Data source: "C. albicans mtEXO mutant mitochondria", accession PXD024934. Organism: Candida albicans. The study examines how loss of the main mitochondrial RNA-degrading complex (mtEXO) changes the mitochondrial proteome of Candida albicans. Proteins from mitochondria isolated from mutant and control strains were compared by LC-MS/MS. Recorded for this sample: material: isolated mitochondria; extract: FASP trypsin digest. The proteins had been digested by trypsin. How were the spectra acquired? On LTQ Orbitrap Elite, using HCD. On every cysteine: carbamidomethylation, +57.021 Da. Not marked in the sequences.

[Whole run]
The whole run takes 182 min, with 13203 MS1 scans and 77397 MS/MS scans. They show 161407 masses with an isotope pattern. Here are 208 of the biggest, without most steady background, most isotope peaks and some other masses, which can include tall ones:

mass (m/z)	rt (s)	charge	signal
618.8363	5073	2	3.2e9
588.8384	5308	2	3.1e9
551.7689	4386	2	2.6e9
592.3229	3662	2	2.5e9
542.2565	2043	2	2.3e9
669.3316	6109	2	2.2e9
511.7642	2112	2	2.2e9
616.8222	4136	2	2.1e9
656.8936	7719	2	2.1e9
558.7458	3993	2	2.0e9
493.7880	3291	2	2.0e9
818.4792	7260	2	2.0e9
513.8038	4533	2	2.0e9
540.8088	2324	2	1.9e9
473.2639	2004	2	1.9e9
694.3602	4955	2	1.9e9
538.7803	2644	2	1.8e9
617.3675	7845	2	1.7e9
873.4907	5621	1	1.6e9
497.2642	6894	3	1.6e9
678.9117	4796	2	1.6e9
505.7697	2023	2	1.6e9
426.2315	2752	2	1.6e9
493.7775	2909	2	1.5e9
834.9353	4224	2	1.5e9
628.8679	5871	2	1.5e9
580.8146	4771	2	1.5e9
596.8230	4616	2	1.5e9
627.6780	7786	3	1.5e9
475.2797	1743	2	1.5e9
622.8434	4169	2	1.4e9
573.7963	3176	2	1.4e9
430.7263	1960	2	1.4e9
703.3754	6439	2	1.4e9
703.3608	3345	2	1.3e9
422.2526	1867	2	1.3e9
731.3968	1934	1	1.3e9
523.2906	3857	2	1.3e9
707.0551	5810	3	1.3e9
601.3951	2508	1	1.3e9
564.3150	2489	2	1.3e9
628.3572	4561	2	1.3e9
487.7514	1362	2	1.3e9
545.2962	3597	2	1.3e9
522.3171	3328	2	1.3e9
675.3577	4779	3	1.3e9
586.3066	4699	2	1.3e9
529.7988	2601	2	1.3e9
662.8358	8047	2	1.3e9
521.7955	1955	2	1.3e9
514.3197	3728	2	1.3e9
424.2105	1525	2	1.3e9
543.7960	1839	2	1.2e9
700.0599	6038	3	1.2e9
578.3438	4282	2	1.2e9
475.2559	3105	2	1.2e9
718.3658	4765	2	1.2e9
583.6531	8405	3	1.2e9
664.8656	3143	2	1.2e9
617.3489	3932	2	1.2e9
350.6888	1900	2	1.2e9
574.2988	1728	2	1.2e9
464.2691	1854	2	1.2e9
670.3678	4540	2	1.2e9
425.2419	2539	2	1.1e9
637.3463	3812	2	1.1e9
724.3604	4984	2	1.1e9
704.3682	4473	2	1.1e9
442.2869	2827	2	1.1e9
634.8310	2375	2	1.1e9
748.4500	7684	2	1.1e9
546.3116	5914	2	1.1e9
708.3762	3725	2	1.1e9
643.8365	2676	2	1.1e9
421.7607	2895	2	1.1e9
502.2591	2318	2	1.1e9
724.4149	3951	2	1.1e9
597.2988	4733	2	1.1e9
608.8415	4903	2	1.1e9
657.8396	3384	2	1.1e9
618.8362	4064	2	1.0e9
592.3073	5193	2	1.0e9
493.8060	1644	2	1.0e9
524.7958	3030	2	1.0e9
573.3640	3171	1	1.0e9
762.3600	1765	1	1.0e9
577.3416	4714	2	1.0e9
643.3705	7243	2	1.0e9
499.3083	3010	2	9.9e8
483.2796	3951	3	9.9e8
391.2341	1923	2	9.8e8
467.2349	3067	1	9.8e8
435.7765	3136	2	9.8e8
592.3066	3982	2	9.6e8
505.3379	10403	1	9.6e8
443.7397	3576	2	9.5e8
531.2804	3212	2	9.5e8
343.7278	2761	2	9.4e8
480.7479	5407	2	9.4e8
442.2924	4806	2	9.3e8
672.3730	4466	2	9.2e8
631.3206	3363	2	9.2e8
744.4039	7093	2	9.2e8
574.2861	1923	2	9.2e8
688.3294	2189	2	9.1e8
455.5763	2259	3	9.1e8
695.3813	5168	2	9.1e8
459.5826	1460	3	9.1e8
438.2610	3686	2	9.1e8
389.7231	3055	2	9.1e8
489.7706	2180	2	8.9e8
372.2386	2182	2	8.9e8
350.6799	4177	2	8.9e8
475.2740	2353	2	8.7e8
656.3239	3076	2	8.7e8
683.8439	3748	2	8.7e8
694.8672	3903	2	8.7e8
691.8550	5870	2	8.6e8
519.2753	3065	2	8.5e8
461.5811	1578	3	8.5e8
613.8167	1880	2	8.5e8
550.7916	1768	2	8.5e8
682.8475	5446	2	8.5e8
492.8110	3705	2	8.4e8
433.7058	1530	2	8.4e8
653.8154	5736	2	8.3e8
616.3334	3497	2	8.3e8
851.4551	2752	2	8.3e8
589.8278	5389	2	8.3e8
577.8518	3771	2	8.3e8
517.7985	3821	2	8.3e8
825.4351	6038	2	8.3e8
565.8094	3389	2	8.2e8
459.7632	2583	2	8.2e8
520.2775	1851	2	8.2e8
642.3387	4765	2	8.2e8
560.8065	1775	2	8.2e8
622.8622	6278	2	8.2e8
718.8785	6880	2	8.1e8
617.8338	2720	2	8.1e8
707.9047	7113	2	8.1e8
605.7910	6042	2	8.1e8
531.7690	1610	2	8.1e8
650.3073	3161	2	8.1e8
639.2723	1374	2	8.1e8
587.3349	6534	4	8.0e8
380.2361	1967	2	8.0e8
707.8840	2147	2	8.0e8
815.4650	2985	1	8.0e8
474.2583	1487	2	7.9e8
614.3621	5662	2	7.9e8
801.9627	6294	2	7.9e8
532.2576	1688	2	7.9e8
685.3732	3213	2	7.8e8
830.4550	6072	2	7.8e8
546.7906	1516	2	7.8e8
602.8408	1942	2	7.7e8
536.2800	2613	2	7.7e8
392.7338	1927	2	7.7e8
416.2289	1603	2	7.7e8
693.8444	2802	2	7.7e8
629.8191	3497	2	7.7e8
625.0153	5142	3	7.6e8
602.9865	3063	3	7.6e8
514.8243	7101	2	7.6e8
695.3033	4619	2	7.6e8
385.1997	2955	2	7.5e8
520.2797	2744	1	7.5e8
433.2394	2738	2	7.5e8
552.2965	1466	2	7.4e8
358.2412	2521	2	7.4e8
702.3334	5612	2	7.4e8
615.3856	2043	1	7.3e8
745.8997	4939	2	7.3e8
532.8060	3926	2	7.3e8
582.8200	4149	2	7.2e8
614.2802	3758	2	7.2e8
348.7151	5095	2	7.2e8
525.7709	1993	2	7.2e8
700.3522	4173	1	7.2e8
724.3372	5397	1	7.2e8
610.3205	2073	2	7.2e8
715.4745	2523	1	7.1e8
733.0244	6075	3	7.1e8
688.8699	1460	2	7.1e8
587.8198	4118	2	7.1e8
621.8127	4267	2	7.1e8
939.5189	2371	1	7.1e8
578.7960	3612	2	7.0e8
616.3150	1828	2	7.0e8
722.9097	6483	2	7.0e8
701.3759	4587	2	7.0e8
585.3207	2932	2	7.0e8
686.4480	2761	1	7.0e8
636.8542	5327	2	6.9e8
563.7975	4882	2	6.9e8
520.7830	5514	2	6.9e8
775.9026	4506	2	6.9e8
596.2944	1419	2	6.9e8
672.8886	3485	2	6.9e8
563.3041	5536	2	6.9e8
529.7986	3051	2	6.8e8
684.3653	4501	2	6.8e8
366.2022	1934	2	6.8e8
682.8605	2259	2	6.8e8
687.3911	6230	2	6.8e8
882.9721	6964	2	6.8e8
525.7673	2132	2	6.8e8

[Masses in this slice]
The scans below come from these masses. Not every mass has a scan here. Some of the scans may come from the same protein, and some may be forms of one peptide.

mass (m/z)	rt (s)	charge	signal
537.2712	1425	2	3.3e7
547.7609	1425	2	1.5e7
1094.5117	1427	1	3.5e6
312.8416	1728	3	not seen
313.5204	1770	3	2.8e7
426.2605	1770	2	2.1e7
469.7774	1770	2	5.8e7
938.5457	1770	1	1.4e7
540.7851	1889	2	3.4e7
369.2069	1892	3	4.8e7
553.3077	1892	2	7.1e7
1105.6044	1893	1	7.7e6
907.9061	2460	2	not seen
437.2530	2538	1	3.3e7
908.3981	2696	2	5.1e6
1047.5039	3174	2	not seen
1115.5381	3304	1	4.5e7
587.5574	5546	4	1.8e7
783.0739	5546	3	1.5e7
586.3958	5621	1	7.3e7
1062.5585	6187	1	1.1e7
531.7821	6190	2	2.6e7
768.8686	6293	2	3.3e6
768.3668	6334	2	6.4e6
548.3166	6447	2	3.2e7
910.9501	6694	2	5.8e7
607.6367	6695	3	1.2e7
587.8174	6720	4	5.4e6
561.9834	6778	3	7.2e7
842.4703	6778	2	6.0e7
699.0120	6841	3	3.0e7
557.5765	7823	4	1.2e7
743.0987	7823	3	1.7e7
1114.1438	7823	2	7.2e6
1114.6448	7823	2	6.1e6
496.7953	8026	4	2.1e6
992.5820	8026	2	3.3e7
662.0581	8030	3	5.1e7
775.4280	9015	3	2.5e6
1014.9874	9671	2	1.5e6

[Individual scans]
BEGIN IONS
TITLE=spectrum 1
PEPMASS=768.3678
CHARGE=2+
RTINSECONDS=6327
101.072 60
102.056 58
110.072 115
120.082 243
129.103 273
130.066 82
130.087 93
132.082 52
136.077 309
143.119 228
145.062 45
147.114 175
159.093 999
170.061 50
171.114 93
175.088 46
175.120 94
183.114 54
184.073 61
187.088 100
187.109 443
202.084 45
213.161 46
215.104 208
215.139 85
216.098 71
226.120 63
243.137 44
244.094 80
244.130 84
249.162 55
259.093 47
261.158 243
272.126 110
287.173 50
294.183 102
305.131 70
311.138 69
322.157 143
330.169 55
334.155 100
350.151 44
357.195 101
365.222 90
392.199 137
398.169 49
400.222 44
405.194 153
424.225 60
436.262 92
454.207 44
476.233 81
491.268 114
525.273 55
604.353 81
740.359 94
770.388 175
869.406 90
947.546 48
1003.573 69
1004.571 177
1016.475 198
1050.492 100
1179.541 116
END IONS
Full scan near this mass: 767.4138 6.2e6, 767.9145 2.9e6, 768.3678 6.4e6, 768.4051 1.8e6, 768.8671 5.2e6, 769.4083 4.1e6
Peptide: GIWYFETNTYNK [0.99]
Annotated peaks:
  102.056 E immonium
  120.082 F immonium
  129.103 y(1)-H2O
  130.087 y(1)-NH3
  136.077 Y immonium
  143.119 a(2)
  147.114 y(1)
  159.093 W immonium
  171.114 b(2)
  216.098 int TN
  244.130 y(2)-NH3
  261.158 y(2)
  311.138 int YF
  322.157 int WY-CO
  350.151 int WY
  357.195 b(3)
  424.225 y(3)
  525.273 y(4)
  740.359 y(6)
  869.406 y(7)
  1016.475 y(8)
  1179.541 y(9)

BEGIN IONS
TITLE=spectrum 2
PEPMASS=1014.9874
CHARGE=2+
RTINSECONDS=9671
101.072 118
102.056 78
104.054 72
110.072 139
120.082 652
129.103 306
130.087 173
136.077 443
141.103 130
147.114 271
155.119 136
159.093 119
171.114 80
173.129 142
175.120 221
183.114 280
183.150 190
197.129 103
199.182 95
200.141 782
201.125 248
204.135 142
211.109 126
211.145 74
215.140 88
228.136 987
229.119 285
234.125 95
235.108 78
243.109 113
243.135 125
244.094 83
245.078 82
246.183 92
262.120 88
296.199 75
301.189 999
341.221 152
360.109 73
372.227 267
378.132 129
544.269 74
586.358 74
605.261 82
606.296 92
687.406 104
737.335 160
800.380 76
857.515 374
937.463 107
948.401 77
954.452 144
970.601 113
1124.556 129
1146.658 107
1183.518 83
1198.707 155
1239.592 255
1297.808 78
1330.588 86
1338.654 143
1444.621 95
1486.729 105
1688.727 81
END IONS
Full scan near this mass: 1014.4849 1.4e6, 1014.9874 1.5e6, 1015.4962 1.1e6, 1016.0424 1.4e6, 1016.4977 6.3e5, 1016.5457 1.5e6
Peptide: NIINQDFMNSLMNDMVK picked at isotope +2 [0.60]; else NIINQDFMN[+0.9840]SLMNDMVK picked at isotope +1 [0.35]
Either deamidation, or the instrument picked a heavier isotope.
Annotated peaks for the first candidate:
  101.072 Q immonium
  104.054 M immonium
  120.082 F immonium
  129.103 y(1)-H2O
  130.087 y(1)-NH3
  147.114 y(1)
  200.141 a(2)
  211.109 b(2)-NH3
  228.136 b(2)
  246.183 y(2)
  341.221 b(3)
  606.296 y(5)
  737.335 y(6)
  937.463 y(8)
  1444.621 y(12)

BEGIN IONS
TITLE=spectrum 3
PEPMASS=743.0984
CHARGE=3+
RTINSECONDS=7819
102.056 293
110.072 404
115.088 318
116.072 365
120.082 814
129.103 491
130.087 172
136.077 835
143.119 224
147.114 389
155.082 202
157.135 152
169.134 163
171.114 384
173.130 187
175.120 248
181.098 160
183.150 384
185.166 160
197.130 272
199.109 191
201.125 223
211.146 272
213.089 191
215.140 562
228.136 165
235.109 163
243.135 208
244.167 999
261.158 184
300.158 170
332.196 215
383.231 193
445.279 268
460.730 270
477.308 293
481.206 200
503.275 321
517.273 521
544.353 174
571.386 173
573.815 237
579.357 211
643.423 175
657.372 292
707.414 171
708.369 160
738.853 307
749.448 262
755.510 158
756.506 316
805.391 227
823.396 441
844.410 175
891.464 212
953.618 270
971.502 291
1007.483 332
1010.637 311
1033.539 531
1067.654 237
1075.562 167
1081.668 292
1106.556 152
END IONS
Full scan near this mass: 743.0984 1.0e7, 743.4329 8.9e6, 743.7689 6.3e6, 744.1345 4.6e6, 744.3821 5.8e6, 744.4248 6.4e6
Peptide: DKVHDLDPLLAGPTAIITIPK [0.99]
Annotated peaks:
  110.072 H immonium
  129.103 y(1)-H2O
  130.087 y(1)-NH3
  147.114 y(1)
  244.167 y(2)
  383.231 int PTAI
  460.730 b(8)(2+)
  477.308 y(9)(2+)
  481.206 int HDLD
  517.273 b(9)(2+)
  571.386 y(5)
  573.815 b(10)(2+)
  708.369 b(6)
  755.510 y(7)
  805.391 b(7)-H2O
  823.396 b(7)
  953.618 y(9)
  1010.637 y(10)
  1033.539 b(9)
  1081.668 y(11)
Probably mixed in: YGSLHGSVLGLEAVLPDGTVYNSMHSLR/4 at m/z 743.88, with y(1) 175.120, y(7) 844.410, b(10) 971.502, y(8) 1007.483, y(9) 1106.556

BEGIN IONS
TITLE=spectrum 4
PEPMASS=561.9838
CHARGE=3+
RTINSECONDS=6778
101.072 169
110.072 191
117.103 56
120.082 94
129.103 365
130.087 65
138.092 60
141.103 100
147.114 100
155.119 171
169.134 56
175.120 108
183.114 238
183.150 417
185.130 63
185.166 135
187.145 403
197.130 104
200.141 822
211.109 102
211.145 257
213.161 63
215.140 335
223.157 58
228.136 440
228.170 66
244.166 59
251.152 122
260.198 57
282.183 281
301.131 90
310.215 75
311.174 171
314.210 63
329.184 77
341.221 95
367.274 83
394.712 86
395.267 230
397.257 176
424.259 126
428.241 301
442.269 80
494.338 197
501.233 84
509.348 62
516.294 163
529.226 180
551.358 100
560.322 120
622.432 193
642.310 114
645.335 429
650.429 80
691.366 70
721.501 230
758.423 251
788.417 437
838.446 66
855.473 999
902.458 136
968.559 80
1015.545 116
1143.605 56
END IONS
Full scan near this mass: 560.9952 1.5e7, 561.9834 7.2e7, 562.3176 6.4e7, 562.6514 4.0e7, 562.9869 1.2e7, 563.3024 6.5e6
Peptide: NLTLVQLNPMYHIK [0.99]
Annotated peaks:
  101.072 Q immonium
  110.072 H immonium
  129.103 y(1)-H2O
  130.087 y(1)-NH3
  147.114 y(1)
  200.141 a(2)
  211.109 b(2)-NH3
  228.136 b(2)
  260.198 y(2)
  311.174 b(3)-H2O
  314.210 int TLV
  329.184 b(3)
  341.221 int LVQ
  394.712 y(6)(2+)
  397.257 y(3)
  424.259 b(4)-H2O
  442.269 b(4)
  529.226 int PMYH
  560.322 y(4)
  642.310 int PMYHI
  691.366 y(5)
  788.417 y(6)
  902.458 y(7)
  1015.545 y(8)
  1143.605 y(9)

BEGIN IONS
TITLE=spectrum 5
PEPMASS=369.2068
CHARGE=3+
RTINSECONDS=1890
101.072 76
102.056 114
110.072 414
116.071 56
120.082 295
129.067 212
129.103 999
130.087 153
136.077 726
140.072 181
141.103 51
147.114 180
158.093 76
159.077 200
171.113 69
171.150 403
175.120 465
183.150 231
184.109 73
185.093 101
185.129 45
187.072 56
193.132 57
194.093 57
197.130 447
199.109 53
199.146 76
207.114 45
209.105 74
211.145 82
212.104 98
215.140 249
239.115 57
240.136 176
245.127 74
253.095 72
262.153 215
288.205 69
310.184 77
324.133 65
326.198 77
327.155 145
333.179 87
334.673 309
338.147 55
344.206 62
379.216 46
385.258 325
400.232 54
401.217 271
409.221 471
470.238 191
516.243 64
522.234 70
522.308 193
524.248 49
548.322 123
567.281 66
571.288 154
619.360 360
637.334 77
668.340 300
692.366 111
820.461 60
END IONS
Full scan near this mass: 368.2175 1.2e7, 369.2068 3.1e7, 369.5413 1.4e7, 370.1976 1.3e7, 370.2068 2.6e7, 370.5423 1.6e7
Peptide: QTEKPLFSR [0.99]
Annotated peaks:
  101.072 a(1)
  102.056 E immonium
  120.082 F immonium
  158.093 y(1)-NH3
  175.120 y(1)
  212.104 b(2)-H2O
  245.127 y(2)-NH3
  262.153 y(2)
  310.184 y(5)(2+)
  409.221 y(3)
  522.308 y(4)
  567.281 b(5)-NH3
  619.360 y(5)

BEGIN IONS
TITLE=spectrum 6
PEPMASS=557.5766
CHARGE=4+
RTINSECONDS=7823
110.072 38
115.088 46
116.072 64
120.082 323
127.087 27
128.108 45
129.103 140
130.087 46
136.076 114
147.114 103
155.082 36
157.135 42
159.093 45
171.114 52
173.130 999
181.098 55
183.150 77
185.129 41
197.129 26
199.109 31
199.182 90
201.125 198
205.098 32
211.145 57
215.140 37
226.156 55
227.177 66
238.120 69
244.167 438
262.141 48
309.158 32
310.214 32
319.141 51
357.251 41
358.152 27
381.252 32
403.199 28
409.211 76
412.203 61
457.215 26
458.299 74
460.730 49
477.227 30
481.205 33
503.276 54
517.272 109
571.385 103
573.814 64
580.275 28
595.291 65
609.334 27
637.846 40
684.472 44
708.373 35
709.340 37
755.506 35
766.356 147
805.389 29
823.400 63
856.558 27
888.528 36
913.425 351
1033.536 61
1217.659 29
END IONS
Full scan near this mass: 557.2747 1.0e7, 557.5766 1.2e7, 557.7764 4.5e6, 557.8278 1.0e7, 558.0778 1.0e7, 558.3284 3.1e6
Same neutral mass as scan 3, in a different charge state and at about the same time. The peaks in common include scan 3's b(8)(2+), b(9), b(9)(2+), b(10)(2+), y(1), y(2), y(5) and y(7).
Peptide: DKVHDLDPLLAGPTAIITIPK [0.99]
Annotated peaks:
  110.072 H immonium
  129.103 y(1)-H2O
  130.087 y(1)-NH3
  147.114 y(1)
  226.156 y(2)-H2O
  244.167 y(2)
  357.251 y(3)
  403.199 b(7)-H2O(2+)
  412.203 b(7)(2+)
  458.299 y(4)
  460.730 b(8)(2+)
  481.205 int HDLD
  517.272 b(9)(2+)
  571.385 y(5)
  573.814 b(10)(2+)
  595.291 b(5)
  609.334 b(11)(2+)
  637.846 b(12)(2+)
  684.472 y(6)
  708.373 b(6)
  755.506 y(7)
  805.389 b(7)-H2O
  823.400 b(7)
  856.558 y(8)
  1033.536 b(9)
  1217.659 b(11)

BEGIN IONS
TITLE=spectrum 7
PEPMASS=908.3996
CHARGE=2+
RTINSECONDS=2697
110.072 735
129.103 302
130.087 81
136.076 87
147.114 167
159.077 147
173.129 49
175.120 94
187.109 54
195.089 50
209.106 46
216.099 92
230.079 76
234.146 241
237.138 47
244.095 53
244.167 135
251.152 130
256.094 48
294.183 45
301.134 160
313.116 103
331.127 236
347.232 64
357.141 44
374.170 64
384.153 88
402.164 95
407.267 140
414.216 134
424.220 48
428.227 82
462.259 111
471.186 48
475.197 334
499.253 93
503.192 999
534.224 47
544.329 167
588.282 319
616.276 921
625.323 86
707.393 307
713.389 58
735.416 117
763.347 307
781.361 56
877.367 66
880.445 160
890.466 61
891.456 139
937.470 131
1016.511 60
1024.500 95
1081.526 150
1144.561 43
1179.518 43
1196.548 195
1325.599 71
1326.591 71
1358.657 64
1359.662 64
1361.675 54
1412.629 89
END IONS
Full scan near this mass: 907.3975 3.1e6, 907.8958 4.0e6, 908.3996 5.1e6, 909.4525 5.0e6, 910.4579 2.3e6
Peptide: TGGDASEN[+0.9840]GSGPGTYDISK picked at isotope +2 [0.90]
Annotated peaks:
  129.103 y(1)-H2O
  130.087 y(1)-NH3
  136.076 Y immonium
  147.114 y(1)
  159.077 b(2)
  216.099 b(3)
  230.079 int GGD
  234.146 y(2)
  244.095 int GDA
  313.116 b(4)-H2O
  331.127 b(4)
  347.232 y(3)
  374.170 a(5)
  384.153 b(5)-H2O
  402.164 b(5)
  462.259 y(4)
  471.186 b(6)-H2O
  534.224 int PGTYD
  625.323 y(5)
  880.445 y(8)
  937.470 y(9)
  1024.500 y(10)
  1081.526 y(11)
  1179.518 y(12)-NH3
  1196.548 y(12)
  1325.599 y(13)
  1326.591 y(13) iso1
  1412.629 y(14)

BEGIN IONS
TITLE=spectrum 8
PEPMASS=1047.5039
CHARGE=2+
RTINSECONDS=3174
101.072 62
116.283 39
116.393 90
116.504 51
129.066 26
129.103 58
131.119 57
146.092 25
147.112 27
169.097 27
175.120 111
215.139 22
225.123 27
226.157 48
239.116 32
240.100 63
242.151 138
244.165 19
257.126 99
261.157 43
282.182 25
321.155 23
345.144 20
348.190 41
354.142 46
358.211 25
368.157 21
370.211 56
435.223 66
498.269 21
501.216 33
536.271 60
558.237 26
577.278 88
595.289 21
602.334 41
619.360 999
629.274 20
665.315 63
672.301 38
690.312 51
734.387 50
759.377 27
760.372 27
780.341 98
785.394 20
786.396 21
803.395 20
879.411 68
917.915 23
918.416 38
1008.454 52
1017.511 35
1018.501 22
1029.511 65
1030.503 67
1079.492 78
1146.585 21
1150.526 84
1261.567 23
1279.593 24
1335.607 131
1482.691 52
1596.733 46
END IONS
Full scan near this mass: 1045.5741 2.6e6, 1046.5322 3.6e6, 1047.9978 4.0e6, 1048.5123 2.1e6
Peptide: LQQQNFGQAAEVDETSSNK [0.90]
Annotated peaks:
  101.072 Q immonium
  129.103 y(1)-H2O
  147.112 y(1)
  225.123 b(2)-NH3
  242.151 b(2)
  257.126 int GQA
  261.157 y(2)
  348.190 y(3)
  370.211 b(3)
  435.223 y(4)
  498.269 b(4)
  536.271 y(5)
  595.289 b(5)-NH3
  665.315 y(6)
  759.377 b(6)
  780.341 y(7)
  879.411 y(8)
  917.915 y(17)-H2O(2+)
  918.416 y(17)-NH3(2+)
  1008.454 y(9)
  1079.492 y(10)
  1150.526 y(11)
  1261.567 y(12)-NH3
  1335.607 y(13)
  1482.691 y(14)
  1596.733 y(15)

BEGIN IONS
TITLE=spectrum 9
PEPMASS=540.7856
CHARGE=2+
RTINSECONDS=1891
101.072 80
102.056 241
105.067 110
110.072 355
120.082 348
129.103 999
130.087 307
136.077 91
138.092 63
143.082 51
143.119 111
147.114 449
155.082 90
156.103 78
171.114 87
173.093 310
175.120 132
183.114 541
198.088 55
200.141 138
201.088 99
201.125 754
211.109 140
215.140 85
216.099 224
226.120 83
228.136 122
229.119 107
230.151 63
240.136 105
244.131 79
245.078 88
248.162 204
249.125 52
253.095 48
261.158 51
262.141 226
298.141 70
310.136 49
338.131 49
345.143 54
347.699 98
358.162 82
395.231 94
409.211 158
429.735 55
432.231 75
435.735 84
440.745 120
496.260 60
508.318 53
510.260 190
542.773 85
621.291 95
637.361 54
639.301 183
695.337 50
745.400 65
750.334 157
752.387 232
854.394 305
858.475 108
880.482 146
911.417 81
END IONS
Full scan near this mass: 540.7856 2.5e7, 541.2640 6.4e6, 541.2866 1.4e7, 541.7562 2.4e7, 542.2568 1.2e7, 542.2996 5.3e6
Peptide: AEKDELFTK [0.99]
Annotated peaks:
  102.056 E immonium
  120.082 F immonium
  129.103 y(1)-H2O
  130.087 y(1)-NH3
  147.114 y(1)
  173.093 a(2)
  201.088 b(2)
  230.151 y(2)-H2O
  248.162 y(2)
  358.162 int DEL
  395.231 y(3)
  432.231 y(7)-NH3(2+)
  440.745 y(7)(2+)
  496.260 y(8)-H2O(2+)
  508.318 y(4)
  637.361 y(5)
  752.387 y(6)
  880.482 y(7)
Probably mixed in: EVSQETFDK/2 at m/z 541.75, with b(2) 229.119, y(2) 262.141, y(3) 409.211, y(4) 510.260, y(5) 639.301, y(7) 854.394

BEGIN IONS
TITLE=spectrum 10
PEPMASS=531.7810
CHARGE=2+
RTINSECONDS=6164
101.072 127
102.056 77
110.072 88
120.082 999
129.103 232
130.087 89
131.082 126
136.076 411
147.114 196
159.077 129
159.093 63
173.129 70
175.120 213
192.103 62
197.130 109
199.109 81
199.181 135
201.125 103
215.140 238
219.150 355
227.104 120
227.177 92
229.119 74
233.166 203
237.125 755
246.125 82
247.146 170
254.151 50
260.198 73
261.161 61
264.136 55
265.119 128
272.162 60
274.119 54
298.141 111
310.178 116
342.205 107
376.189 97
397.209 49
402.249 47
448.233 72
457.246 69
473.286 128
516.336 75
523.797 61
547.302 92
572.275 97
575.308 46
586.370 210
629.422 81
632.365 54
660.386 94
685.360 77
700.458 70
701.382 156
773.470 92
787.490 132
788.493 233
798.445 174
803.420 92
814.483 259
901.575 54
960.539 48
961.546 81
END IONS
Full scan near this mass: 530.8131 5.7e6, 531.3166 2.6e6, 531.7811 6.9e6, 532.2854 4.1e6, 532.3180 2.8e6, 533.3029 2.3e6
Peptide: TYLIDFYK [0.99]
Annotated peaks:
  120.082 F immonium
  129.103 y(1)-H2O
  130.087 y(1)-NH3
  136.076 Y immonium
  147.114 y(1)
  237.125 a(2)
  265.119 b(2)
  310.178 y(2)
  342.205 int LID
  376.189 int IDF
  457.246 y(3)
  572.275 y(4)
  685.360 y(5)
  798.445 y(6)

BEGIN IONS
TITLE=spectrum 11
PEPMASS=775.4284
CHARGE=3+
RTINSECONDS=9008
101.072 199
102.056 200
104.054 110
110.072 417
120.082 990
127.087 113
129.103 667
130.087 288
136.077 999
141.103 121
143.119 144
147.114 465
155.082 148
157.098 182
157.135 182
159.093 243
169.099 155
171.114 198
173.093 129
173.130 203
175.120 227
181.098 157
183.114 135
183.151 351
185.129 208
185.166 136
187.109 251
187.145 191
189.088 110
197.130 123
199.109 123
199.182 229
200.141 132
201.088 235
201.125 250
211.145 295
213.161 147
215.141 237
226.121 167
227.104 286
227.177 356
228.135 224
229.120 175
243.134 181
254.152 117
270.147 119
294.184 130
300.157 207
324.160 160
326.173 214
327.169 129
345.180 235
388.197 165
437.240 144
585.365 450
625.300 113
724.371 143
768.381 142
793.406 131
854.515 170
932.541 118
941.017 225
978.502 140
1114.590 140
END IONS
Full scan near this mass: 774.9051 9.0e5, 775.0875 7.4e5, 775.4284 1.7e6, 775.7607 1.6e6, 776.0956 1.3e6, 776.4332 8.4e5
Peptide: no confident match

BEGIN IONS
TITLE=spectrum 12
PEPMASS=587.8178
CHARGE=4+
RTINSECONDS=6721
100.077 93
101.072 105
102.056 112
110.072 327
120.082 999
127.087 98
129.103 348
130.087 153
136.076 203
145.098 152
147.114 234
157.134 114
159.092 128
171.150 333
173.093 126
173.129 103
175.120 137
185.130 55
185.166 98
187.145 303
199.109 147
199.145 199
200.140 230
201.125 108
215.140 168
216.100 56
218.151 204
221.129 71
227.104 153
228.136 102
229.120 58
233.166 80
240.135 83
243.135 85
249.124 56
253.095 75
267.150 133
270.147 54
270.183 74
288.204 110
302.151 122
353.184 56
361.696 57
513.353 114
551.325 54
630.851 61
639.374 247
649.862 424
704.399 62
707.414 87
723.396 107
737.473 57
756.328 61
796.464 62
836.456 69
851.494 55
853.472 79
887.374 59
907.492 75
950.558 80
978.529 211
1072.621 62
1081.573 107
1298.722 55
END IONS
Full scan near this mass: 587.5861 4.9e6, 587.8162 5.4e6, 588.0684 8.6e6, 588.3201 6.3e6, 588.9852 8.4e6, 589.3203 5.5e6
Peptide: KLDIHDPEFTTQWHLINLK [0.60]
Annotated peaks:
  101.072 Q immonium
  102.056 E immonium
  110.072 H immonium
  120.082 F immonium
  129.103 y(1)-H2O
  130.087 y(1)-NH3
  147.114 y(1)
  159.092 W immonium
  353.184 b(6)-NH3(2+)
  361.696 b(6)(2+)
  737.473 y(6)

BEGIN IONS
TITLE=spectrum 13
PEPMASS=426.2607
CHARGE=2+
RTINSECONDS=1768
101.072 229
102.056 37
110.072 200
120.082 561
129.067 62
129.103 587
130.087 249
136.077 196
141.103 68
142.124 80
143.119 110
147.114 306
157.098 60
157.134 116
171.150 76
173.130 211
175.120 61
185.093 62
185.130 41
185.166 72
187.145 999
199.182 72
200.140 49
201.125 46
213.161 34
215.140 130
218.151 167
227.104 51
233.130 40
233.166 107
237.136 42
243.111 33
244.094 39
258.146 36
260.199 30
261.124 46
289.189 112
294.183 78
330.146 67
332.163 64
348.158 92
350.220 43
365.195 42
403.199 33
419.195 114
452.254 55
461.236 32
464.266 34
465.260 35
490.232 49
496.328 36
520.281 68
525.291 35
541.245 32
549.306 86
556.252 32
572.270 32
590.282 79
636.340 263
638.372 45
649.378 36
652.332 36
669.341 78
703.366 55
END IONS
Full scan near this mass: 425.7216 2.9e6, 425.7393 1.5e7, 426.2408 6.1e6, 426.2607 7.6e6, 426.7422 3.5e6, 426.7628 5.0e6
Peptide: GANLHVIK [0.50]
Annotated peaks:
  101.072 a(2)
  110.072 H immonium
  129.067 b(2)
  129.103 y(1)-H2O
  130.087 y(1)-NH3
  147.114 y(1)
  243.111 b(3)
  260.199 y(2)
  496.328 y(4)

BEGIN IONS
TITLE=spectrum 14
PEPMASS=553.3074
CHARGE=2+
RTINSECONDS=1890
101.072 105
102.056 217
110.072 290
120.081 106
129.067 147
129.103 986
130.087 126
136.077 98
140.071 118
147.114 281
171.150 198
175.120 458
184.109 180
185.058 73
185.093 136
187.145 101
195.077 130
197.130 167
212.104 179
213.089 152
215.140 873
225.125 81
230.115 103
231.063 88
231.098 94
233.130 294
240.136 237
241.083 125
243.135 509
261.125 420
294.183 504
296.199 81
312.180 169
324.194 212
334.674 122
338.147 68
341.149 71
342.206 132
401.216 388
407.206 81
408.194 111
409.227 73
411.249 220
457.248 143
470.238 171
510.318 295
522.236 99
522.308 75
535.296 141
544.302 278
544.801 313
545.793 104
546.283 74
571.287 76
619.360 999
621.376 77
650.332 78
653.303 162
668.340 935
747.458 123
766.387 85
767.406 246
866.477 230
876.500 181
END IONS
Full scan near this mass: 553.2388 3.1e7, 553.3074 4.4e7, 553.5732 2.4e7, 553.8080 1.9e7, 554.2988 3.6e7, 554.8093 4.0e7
Same neutral mass as scan 5, at another charge and at about the same time. The peaks in common include scan 5's y(1), y(3), y(4) and y(5).
Peptide: QTEKPLFSR [0.99]
Annotated peaks:
  101.072 a(1)
  102.056 E immonium
  120.081 F immonium
  175.120 y(1)
  212.104 b(2)-H2O
  213.089 b(2)-NH3
  230.115 b(2)
  341.149 b(3)-H2O
  409.227 y(3)
  457.248 b(8)-H2O(2+)
  522.308 y(4)
  544.302 precursor-H2O(2+)
  544.801 precursor-H2O(2+) iso1
  619.360 y(5)
  747.458 y(6)
  876.500 y(7)

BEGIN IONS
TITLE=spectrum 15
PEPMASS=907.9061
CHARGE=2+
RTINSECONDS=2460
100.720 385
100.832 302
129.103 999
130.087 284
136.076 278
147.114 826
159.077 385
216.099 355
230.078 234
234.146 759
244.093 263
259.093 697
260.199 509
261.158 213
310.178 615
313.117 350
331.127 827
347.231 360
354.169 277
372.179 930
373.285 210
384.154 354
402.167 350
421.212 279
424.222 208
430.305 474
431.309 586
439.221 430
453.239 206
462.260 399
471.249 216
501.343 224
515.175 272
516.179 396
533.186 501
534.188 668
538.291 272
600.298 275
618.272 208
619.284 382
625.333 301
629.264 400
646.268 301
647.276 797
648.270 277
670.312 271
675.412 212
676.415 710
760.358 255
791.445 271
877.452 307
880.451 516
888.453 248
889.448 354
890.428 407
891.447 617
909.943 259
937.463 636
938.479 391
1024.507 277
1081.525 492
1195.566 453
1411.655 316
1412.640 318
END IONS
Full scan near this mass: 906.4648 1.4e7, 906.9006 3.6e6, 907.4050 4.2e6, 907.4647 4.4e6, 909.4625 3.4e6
Peptide: TGGDASENGSGPGTYDISK picked at isotope +2 [0.99]
Annotated peaks:
  129.103 y(1)-H2O
  130.087 y(1)-NH3
  136.076 Y immonium
  147.114 y(1)
  159.077 b(2)
  216.099 b(3)
  230.078 int GGD
  234.146 y(2)
  244.093 int GDA
  313.117 b(4)-H2O
  331.127 b(4)
  347.231 y(3)
  384.154 b(5)-H2O
  402.167 b(5)
  462.260 y(4)
  880.451 y(8)
  937.463 y(9)
  1024.507 y(10)
  1081.525 y(11)
  1195.566 y(12)
  1411.655 y(14)

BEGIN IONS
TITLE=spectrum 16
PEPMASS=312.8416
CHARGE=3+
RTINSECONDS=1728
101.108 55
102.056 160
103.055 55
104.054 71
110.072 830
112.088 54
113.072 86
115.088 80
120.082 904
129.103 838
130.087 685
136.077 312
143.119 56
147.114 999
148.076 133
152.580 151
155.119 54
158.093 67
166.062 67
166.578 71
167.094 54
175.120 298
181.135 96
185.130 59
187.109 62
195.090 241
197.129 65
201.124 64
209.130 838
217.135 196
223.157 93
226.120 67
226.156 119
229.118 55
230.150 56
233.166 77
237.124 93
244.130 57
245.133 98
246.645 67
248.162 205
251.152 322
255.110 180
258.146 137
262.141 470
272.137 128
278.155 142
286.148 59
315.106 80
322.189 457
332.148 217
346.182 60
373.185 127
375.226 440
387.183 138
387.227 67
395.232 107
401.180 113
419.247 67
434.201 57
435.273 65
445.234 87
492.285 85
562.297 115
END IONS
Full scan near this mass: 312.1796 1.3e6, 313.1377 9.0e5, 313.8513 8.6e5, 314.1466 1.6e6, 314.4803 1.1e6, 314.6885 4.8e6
Peptide: HGHLPFTK [0.99]
Annotated peaks:
  101.108 K immonium
  110.072 H immonium
  120.082 F immonium
  129.103 y(1)-H2O
  130.087 y(1)-NH3
  147.114 y(1)
  166.578 b(3)(2+)
  167.094 a(2)
  195.090 b(2)
  230.150 y(2)-H2O
  246.645 y(4)(2+)
  248.162 y(2)
  332.148 b(3)
  395.232 y(3)
  445.234 b(4)
  492.285 y(4)

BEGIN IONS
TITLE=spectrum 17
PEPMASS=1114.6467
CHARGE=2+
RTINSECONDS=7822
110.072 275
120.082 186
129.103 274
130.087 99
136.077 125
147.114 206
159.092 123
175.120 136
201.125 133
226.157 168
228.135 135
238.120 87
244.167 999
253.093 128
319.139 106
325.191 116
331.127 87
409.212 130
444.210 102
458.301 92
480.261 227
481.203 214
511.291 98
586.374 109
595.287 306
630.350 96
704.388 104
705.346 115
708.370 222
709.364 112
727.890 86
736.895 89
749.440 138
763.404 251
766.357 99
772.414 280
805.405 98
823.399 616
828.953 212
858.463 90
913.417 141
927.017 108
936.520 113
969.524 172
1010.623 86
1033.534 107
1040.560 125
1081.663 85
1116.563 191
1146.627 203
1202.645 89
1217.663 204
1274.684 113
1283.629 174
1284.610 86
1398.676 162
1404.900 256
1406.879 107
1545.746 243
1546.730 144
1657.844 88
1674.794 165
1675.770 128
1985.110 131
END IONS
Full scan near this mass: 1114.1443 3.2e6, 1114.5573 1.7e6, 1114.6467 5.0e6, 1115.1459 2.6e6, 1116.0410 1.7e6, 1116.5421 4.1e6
Peptide: DKVHDLDPLLAGPTAIITIPK picked at isotope +1 [0.99]
Annotated peaks:
  110.072 H immonium
  129.103 y(1)-H2O
  130.087 y(1)-NH3
  147.114 y(1)
  226.157 y(2)-H2O
  244.167 y(2)
  253.093 int HD
  325.191 b(3)-H2O
  458.301 y(4)
  480.261 b(4)
  595.287 b(5)
  708.370 b(6)
  727.890 b(14)-H2O(2+)
  736.895 b(14)(2+)
  763.404 b(15)-H2O(2+)
  772.414 b(15)(2+)
  823.399 b(7)
  828.953 b(16)(2+)
  927.017 b(18)-H2O(2+)
  1010.623 y(10)
  1033.534 b(9)
  1081.663 y(11)
  1146.627 b(10)
  1217.663 b(11)
  1274.684 b(12)
  1404.900 y(14)

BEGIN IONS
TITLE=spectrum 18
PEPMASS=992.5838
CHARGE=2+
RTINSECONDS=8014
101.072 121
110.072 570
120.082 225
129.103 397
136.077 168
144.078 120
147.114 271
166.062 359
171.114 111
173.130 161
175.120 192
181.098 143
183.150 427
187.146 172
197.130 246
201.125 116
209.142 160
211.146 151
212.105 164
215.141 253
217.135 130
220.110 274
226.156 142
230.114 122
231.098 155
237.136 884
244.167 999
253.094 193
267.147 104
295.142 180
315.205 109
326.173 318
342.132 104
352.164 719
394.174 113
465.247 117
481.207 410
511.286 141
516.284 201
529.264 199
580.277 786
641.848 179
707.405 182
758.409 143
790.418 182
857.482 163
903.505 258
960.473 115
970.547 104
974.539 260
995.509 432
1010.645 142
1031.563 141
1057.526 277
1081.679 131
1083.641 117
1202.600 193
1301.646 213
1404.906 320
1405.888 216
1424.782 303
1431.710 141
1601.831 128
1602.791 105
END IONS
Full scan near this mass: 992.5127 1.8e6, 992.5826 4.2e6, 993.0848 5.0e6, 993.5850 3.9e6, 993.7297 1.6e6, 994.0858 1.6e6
Compared with scan 3, the neutral mass is about 243.12 Da lighter. Recurring here: scan 3's y(1), y(2), y(10) and y(11). Shifted by that mass: that scan's b(6) to 465.247 (b(4) here), b(7) to 580.277 (b(5) here), b(9) to 790.418 (b(7) here).
Peptide: VHDLDPLLAGPTAIITIPK [0.99]
Annotated peaks:
  110.072 H immonium
  129.103 y(1)-H2O
  147.114 y(1)
  183.150 int PL-CO
  209.142 a(2)
  211.146 int PL
  226.156 y(2)-H2O
  237.136 b(2)
  244.167 y(2)
  253.094 int HD
  326.173 int LDP
  352.164 b(3)
  465.247 b(4)
  481.207 int HDLD
  516.284 b(10)(2+)
  580.277 b(5)
  641.848 b(13)-H2O(2+)
  707.405 b(14)(2+)
  790.418 b(7)
  903.505 b(8)
  974.539 b(9)
  1010.645 y(10)
  1031.563 b(10)
  1081.679 y(11)
  1404.906 y(14)
Probably mixed in: ITEESPEDLIVEIGGSAPK/2 at m/z 992.51, with b(2) 215.141, y(3) 315.205, y(8) 758.409, y(9) 857.482, y(14) 1424.782

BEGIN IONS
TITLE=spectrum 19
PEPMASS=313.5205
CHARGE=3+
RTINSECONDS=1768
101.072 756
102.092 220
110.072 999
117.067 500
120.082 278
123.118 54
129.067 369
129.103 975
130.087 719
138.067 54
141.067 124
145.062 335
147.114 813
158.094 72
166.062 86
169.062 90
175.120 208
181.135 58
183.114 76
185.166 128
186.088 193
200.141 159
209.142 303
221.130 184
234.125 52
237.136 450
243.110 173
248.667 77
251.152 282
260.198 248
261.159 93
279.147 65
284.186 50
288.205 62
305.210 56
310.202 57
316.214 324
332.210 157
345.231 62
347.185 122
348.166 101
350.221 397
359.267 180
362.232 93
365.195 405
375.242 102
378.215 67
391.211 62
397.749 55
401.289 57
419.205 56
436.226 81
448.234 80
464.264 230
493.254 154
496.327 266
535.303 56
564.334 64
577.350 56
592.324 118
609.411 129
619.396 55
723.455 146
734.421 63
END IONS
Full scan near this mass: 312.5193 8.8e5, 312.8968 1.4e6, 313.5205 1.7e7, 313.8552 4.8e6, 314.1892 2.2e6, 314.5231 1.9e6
Peptide: SGANLHVIK [0.99]
Annotated peaks:
  110.072 H immonium
  117.067 a(2)
  129.103 y(1)-H2O
  130.087 y(1)-NH3
  145.062 b(2)
  147.114 y(1)
  243.110 int GAN
  248.667 y(4)(2+)
  260.198 y(2)
  305.210 y(5)(2+)
  350.221 int LHV
  359.267 y(3)
  362.232 y(6)(2+)
  365.195 int NLH
  397.749 y(7)(2+)
  464.264 int NLHV
  496.327 y(4)
  609.411 y(5)
  723.455 y(6)

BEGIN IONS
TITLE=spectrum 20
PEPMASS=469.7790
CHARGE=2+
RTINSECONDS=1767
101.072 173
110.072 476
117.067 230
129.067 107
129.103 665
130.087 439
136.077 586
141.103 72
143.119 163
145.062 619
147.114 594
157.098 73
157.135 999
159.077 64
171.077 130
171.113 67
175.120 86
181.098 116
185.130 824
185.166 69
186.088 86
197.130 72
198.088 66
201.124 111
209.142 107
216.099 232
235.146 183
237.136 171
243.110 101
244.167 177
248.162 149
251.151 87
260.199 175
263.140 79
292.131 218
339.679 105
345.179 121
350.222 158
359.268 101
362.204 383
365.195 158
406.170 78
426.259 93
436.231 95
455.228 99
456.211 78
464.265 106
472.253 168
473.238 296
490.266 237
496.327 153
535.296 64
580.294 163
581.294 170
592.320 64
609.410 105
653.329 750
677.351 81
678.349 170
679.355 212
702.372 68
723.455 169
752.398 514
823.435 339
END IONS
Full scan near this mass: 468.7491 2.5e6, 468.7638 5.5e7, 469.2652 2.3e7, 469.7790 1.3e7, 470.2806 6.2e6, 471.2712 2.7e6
Same neutral mass as scan 19, at another charge and at about the same time. Shared peaks include scan 19's b(2), y(1), y(2), y(3), y(4), y(5) and y(6).
Peptide: SGANLHVIK [0.99]
Annotated peaks:
  110.072 H immonium
  117.067 a(2)
  129.103 y(1)-H2O
  130.087 y(1)-NH3
  145.062 b(2)
  147.114 y(1)
  198.088 b(3)-H2O
  216.099 b(3)
  243.110 int GAN
  260.199 y(2)
  350.222 int LHV
  359.268 y(3)
  365.195 int NLH
  426.259 y(8)(2+)
  436.231 int ANLH
  464.265 int NLHV
  496.327 y(4)
  580.294 b(6)
  609.410 y(5)
  679.355 b(7)
  723.455 y(6)

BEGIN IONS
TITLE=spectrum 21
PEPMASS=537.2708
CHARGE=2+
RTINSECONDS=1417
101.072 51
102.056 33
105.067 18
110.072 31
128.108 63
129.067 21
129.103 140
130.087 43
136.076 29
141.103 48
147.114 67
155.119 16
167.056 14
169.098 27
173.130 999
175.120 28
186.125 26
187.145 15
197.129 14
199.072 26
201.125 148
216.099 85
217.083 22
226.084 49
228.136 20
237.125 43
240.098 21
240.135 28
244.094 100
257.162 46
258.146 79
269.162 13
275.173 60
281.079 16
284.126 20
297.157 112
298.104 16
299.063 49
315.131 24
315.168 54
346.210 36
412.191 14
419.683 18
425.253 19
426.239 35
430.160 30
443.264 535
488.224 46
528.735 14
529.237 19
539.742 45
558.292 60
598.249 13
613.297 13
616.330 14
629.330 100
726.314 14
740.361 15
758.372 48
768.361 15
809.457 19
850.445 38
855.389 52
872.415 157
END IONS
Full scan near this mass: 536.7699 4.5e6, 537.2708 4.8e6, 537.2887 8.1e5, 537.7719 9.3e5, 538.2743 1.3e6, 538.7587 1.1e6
Peptide: SINEADPAQK picked at isotope +1 [0.99]
Annotated peaks:
  101.072 Q immonium
  102.056 E immonium
  129.103 y(1)-H2O
  130.087 y(1)-NH3
  141.103 int PA-CO
  147.114 y(1)
  169.098 int PA
  173.130 a(2)
  201.125 b(2)
  216.099 int NE-CO
  226.084 int NE-H2O
  228.136 int IN
  244.094 int NE
  257.162 y(2)-H2O
  258.146 y(2)-NH3
  275.173 y(2)
  284.126 int ADP
  297.157 b(3)-H2O
  315.131 int NEA
  315.168 b(3)
  346.210 y(3)
  425.253 y(4)-H2O
  426.239 y(4)-NH3
  430.160 int NEAD
  443.264 y(4)
  558.292 y(5)
  629.330 y(6)
  740.361 y(7)-H2O
  758.372 y(7)
  855.389 y(8)-NH3
  872.415 y(8)

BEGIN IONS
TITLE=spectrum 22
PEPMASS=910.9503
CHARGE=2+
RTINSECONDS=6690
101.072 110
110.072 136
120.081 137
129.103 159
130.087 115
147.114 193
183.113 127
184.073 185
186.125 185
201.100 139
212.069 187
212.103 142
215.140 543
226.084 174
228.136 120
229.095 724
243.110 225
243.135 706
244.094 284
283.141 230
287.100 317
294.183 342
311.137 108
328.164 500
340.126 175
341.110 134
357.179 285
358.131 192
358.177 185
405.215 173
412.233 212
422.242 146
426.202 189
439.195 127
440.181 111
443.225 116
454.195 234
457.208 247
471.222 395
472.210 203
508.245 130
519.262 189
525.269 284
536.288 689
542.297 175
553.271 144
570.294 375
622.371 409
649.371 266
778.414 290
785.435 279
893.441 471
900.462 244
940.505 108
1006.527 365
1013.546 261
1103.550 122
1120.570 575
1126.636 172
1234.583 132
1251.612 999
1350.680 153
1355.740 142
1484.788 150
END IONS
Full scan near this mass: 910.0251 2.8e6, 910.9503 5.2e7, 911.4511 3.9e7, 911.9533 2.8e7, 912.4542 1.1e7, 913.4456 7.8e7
Peptide: IENNVMNLDEINQFK [0.99]
Annotated peaks:
  101.072 Q immonium
  120.081 F immonium
  129.103 y(1)-H2O
  130.087 y(1)-NH3
  147.114 y(1)
  201.100 int NN-CO
  215.140 a(2)
  226.084 int EN-H2O
  228.136 int NL
  229.095 int NN
  243.110 int NQ
  243.135 b(2)
  244.094 int EN
  294.183 y(2)
  328.164 int NNV
  357.179 b(3)
  405.215 y(3)-NH3
  422.242 y(3)
  443.225 a(4)
  454.195 b(4)-NH3
  457.208 int ENNV
  471.222 b(4)
  472.210 int NLDE
  519.262 y(4)-NH3
  536.288 y(4)
  542.297 a(5)
  570.294 b(5)
  649.371 y(5)
  778.414 y(6)
  893.441 y(7)
  1006.527 y(8)
  1103.550 y(9)-NH3
  1120.570 y(9)
  1234.583 y(10)-NH3
  1251.612 y(10)
  1350.680 y(11)

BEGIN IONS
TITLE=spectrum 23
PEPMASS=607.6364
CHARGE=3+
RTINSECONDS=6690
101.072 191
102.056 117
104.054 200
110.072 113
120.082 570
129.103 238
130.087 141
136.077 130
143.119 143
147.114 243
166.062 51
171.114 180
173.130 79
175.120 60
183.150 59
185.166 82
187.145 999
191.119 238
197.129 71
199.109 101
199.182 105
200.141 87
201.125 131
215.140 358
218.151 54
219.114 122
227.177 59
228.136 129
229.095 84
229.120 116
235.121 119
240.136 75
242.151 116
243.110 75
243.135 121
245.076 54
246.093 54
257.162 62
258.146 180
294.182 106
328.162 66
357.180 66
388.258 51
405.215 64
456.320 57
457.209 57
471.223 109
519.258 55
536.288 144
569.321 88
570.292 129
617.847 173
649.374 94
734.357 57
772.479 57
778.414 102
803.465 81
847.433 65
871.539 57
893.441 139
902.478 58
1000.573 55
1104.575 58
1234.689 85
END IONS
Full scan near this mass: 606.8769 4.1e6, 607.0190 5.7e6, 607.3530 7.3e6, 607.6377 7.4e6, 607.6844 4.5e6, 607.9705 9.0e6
The same neutral mass as scan 22, in a different charge state and at about the same time. Recurring here: that scan's b(4), b(5), y(1), y(2), y(4), y(5), y(6) and y(7).
Peptide: IENNVMNLDEINQFK [0.99]
Annotated peaks:
  101.072 Q immonium
  102.056 E immonium
  104.054 M immonium
  120.082 F immonium
  129.103 y(1)-H2O
  130.087 y(1)-NH3
  147.114 y(1)
  215.140 a(2)
  243.135 b(2)
  294.182 y(2)
  328.162 int NNV
  357.180 b(3)
  405.215 y(3)-NH3
  457.209 int ENNV
  471.223 b(4)
  519.258 y(4)-NH3
  536.288 y(4)
  570.292 b(5)
  649.374 y(5)
  778.414 y(6)
  893.441 y(7)

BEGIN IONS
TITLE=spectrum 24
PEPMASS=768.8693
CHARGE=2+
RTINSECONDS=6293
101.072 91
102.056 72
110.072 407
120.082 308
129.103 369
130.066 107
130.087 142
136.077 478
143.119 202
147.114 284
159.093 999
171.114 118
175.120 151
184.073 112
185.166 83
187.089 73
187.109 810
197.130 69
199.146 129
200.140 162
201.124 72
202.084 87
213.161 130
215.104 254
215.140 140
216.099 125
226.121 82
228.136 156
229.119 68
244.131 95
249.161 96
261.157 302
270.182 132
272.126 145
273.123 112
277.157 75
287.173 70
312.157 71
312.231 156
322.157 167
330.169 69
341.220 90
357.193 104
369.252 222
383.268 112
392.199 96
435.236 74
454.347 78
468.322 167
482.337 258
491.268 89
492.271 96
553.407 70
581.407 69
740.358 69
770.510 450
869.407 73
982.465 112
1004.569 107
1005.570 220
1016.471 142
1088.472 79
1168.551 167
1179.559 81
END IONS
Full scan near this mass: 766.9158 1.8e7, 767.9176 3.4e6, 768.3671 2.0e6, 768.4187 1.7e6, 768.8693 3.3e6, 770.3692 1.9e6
Peptide: GIWYFETNTYNK picked at isotope +1 [0.99]
Annotated peaks:
  102.056 E immonium
  120.082 F immonium
  129.103 y(1)-H2O
  130.087 y(1)-NH3
  136.077 Y immonium
  143.119 a(2)
  147.114 y(1)
  159.093 W immonium
  171.114 b(2)
  244.131 y(2)-NH3
  261.157 y(2)
  357.193 b(3)
  740.358 y(6)
  869.407 y(7)
  1016.471 y(8)

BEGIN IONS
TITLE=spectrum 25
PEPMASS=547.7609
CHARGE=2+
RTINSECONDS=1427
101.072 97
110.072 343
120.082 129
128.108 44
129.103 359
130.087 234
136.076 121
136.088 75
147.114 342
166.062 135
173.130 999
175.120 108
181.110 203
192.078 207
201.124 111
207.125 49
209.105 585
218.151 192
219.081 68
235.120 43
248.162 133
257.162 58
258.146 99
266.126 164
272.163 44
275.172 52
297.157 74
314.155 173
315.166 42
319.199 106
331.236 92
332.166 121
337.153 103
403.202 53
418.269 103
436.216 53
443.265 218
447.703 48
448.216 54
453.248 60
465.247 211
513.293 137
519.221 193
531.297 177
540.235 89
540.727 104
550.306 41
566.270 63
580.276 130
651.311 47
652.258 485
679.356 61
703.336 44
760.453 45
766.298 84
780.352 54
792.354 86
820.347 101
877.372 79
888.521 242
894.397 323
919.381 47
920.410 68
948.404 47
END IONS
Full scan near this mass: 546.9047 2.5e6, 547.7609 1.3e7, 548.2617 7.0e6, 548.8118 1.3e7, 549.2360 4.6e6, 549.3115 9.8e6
Peptide: SINEADPAQK plus a sodium ion in place of a proton (+21.982 Da), site not determined [0.90]
Annotated peaks:
  101.072 Q immonium
  129.103 y(1)-H2O
  130.087 y(1)-NH3
  147.114 y(1)
  173.130 a(2)
  201.124 b(2)
  257.162 y(2)-H2O
  258.146 y(2)-NH3
  275.172 y(2)
  297.157 b(3)-H2O
  315.166 b(3)
  443.265 y(4)
  447.703 y(8)(2+)
  580.276 y(5)
  651.311 y(6)
  652.258 b(6)
  780.352 y(7)
  792.354 a(8)
  820.347 b(8)
  877.372 y(8)-NH3
  894.397 y(8)
  920.410 a(9)
  948.404 b(9)

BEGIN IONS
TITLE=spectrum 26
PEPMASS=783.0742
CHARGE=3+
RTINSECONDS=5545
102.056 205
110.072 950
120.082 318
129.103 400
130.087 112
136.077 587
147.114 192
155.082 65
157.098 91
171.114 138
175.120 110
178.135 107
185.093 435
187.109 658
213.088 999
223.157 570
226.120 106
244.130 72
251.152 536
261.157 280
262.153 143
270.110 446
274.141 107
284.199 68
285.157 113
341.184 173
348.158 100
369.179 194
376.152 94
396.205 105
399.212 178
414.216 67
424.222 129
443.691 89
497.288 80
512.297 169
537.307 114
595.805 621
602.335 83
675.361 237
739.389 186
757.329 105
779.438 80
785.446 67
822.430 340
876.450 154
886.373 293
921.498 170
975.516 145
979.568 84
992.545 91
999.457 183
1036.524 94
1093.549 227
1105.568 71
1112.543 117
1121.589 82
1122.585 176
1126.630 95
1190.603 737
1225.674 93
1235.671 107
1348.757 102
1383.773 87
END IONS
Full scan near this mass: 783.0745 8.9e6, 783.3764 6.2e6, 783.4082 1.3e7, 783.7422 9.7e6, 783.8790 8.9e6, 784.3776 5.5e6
Peptide: HLYDNNEILLFVHHNNLNK [0.99]
Annotated peaks:
  102.056 E immonium
  110.072 H immonium
  120.082 F immonium
  129.103 y(1)-H2O
  130.087 y(1)-NH3
  136.077 Y immonium
  147.114 y(1)
  223.157 a(2)
  244.130 y(2)-NH3
  251.152 b(2)
  261.157 y(2)
  396.205 b(3)-H2O
  414.216 b(3)
  443.691 b(7)(2+)
  497.288 int LFVH
  602.335 y(5)
  739.389 y(6)
  757.329 b(6)
  876.450 y(7)
  886.373 b(7)
  975.516 y(8)
  999.457 b(8)
  1105.568 y(18)(2+)
  1112.543 b(9)
  1122.585 y(9)
  1235.671 y(10)
  1348.757 y(11)

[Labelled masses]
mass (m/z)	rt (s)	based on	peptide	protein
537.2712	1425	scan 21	SINEADPAQK picked at isotope +1	Mitochondrial 54S ribosomal protein YmL11 (Q5A693)
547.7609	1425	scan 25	SINEADPAQK, carrying a sodium ion in place of a proton (+21.982 Da) at an undetermined site	Mitochondrial 54S ribosomal protein YmL11 (Q5A693)
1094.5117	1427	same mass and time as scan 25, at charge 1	SINEADPAQK plus a sodium ion in place of a proton (+21.982 Da), site not determined	Mitochondrial 54S ribosomal protein YmL11 (Q5A693)
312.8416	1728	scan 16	HGHLPFTK	FTR1
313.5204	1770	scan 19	SGANLHVIK	Mitochondrial 54S ribosomal protein YmL11 (Q5A693)
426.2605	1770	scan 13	GANLHVIK (uncertain)	Mitochondrial 54S ribosomal protein YmL11 (Q5A693), if the peptide is right
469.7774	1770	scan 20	SGANLHVIK	Mitochondrial 54S ribosomal protein YmL11 (Q5A693)
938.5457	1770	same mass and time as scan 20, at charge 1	SGANLHVIK	Mitochondrial 54S ribosomal protein YmL11 (Q5A693)
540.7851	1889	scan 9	AEKDELFTK	FTR1
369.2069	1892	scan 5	QTEKPLFSR	Mitochondrial 54S ribosomal protein YmL11 (Q5A693)
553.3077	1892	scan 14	QTEKPLFSR	Mitochondrial 54S ribosomal protein YmL11 (Q5A693)
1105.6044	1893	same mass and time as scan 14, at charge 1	QTEKPLFSR	Mitochondrial 54S ribosomal protein YmL11 (Q5A693)
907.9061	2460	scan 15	TGGDASENGSGPGTYDISK picked at isotope +2	FTR1
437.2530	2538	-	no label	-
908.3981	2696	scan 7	TGGDASEN[+0.9840]GSGPGTYDISK picked at isotope +2	FTR1
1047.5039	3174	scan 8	LQQQNFGQAAEVDETSSNK	FTR1
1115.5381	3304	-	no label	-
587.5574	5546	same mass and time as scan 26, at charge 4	HLYDNNEILLFVHHNNLNK	Mitochondrial 54S ribosomal protein YmL11 (Q5A693)
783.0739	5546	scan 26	HLYDNNEILLFVHHNNLNK	Mitochondrial 54S ribosomal protein YmL11 (Q5A693)
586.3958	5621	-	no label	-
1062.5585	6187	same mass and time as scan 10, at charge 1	TYLIDFYK	Mitochondrial 54S ribosomal protein YmL11 (Q5A693)
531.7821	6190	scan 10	TYLIDFYK	Mitochondrial 54S ribosomal protein YmL11 (Q5A693)
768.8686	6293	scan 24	GIWYFETNTYNK picked at isotope +1	FTR1
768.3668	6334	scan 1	GIWYFETNTYNK	FTR1
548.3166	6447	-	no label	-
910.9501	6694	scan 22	IENNVMNLDEINQFK	Mitochondrial 54S ribosomal protein YmL11 (Q5A693)
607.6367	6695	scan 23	IENNVMNLDEINQFK	Mitochondrial 54S ribosomal protein YmL11 (Q5A693)
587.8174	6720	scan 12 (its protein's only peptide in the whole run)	KLDIHDPEFTTQWHLINLK (uncertain)	KEX2, if the peptide is right (rests on one peptide)
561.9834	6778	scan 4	NLTLVQLNPMYHIK	FTR1
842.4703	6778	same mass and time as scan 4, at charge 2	NLTLVQLNPMYHIK	FTR1
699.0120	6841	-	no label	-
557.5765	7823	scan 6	DKVHDLDPLLAGPTAIITIPK	Mitochondrial 54S ribosomal protein YmL11 (Q5A693)
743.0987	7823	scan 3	DKVHDLDPLLAGPTAIITIPK	Mitochondrial 54S ribosomal protein YmL11 (Q5A693)
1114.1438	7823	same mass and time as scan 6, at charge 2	DKVHDLDPLLAGPTAIITIPK	Mitochondrial 54S ribosomal protein YmL11 (Q5A693)
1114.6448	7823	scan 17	DKVHDLDPLLAGPTAIITIPK picked at isotope +1	Mitochondrial 54S ribosomal protein YmL11 (Q5A693)
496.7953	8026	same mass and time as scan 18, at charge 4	VHDLDPLLAGPTAIITIPK	Mitochondrial 54S ribosomal protein YmL11 (Q5A693)
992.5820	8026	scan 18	VHDLDPLLAGPTAIITIPK	Mitochondrial 54S ribosomal protein YmL11 (Q5A693)
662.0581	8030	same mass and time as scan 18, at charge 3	VHDLDPLLAGPTAIITIPK	Mitochondrial 54S ribosomal protein YmL11 (Q5A693)
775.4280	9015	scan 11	no label	-
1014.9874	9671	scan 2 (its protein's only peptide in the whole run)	NIINQDFMNSLMNDMVK picked at isotope +2 (uncertain)	SOH1 (rests on one peptide)

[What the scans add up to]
- Scans 1, 4, 7, 8, 9, 15, 16 and 24: 6 peptides of High-affinity iron permease (FTR1, A0A1D8PFV0). These scans cover residues 227-238, 240-258, 315-336 and 346-373 of its 381 residues.
- Scans 3, 5, 6, 10, 14, 17, 18, 19, 20, 21, 22, 23, 25 and 26: 8 peptides of Mitochondrial 54S ribosomal protein YmL11 (CAALFM_C404820CA, Q5A693). These scans cover residues 54-62, 64-90, 103-111, 121-130, 138-158 and 185-199 of its 258 residues. Scan 13 may belong here too.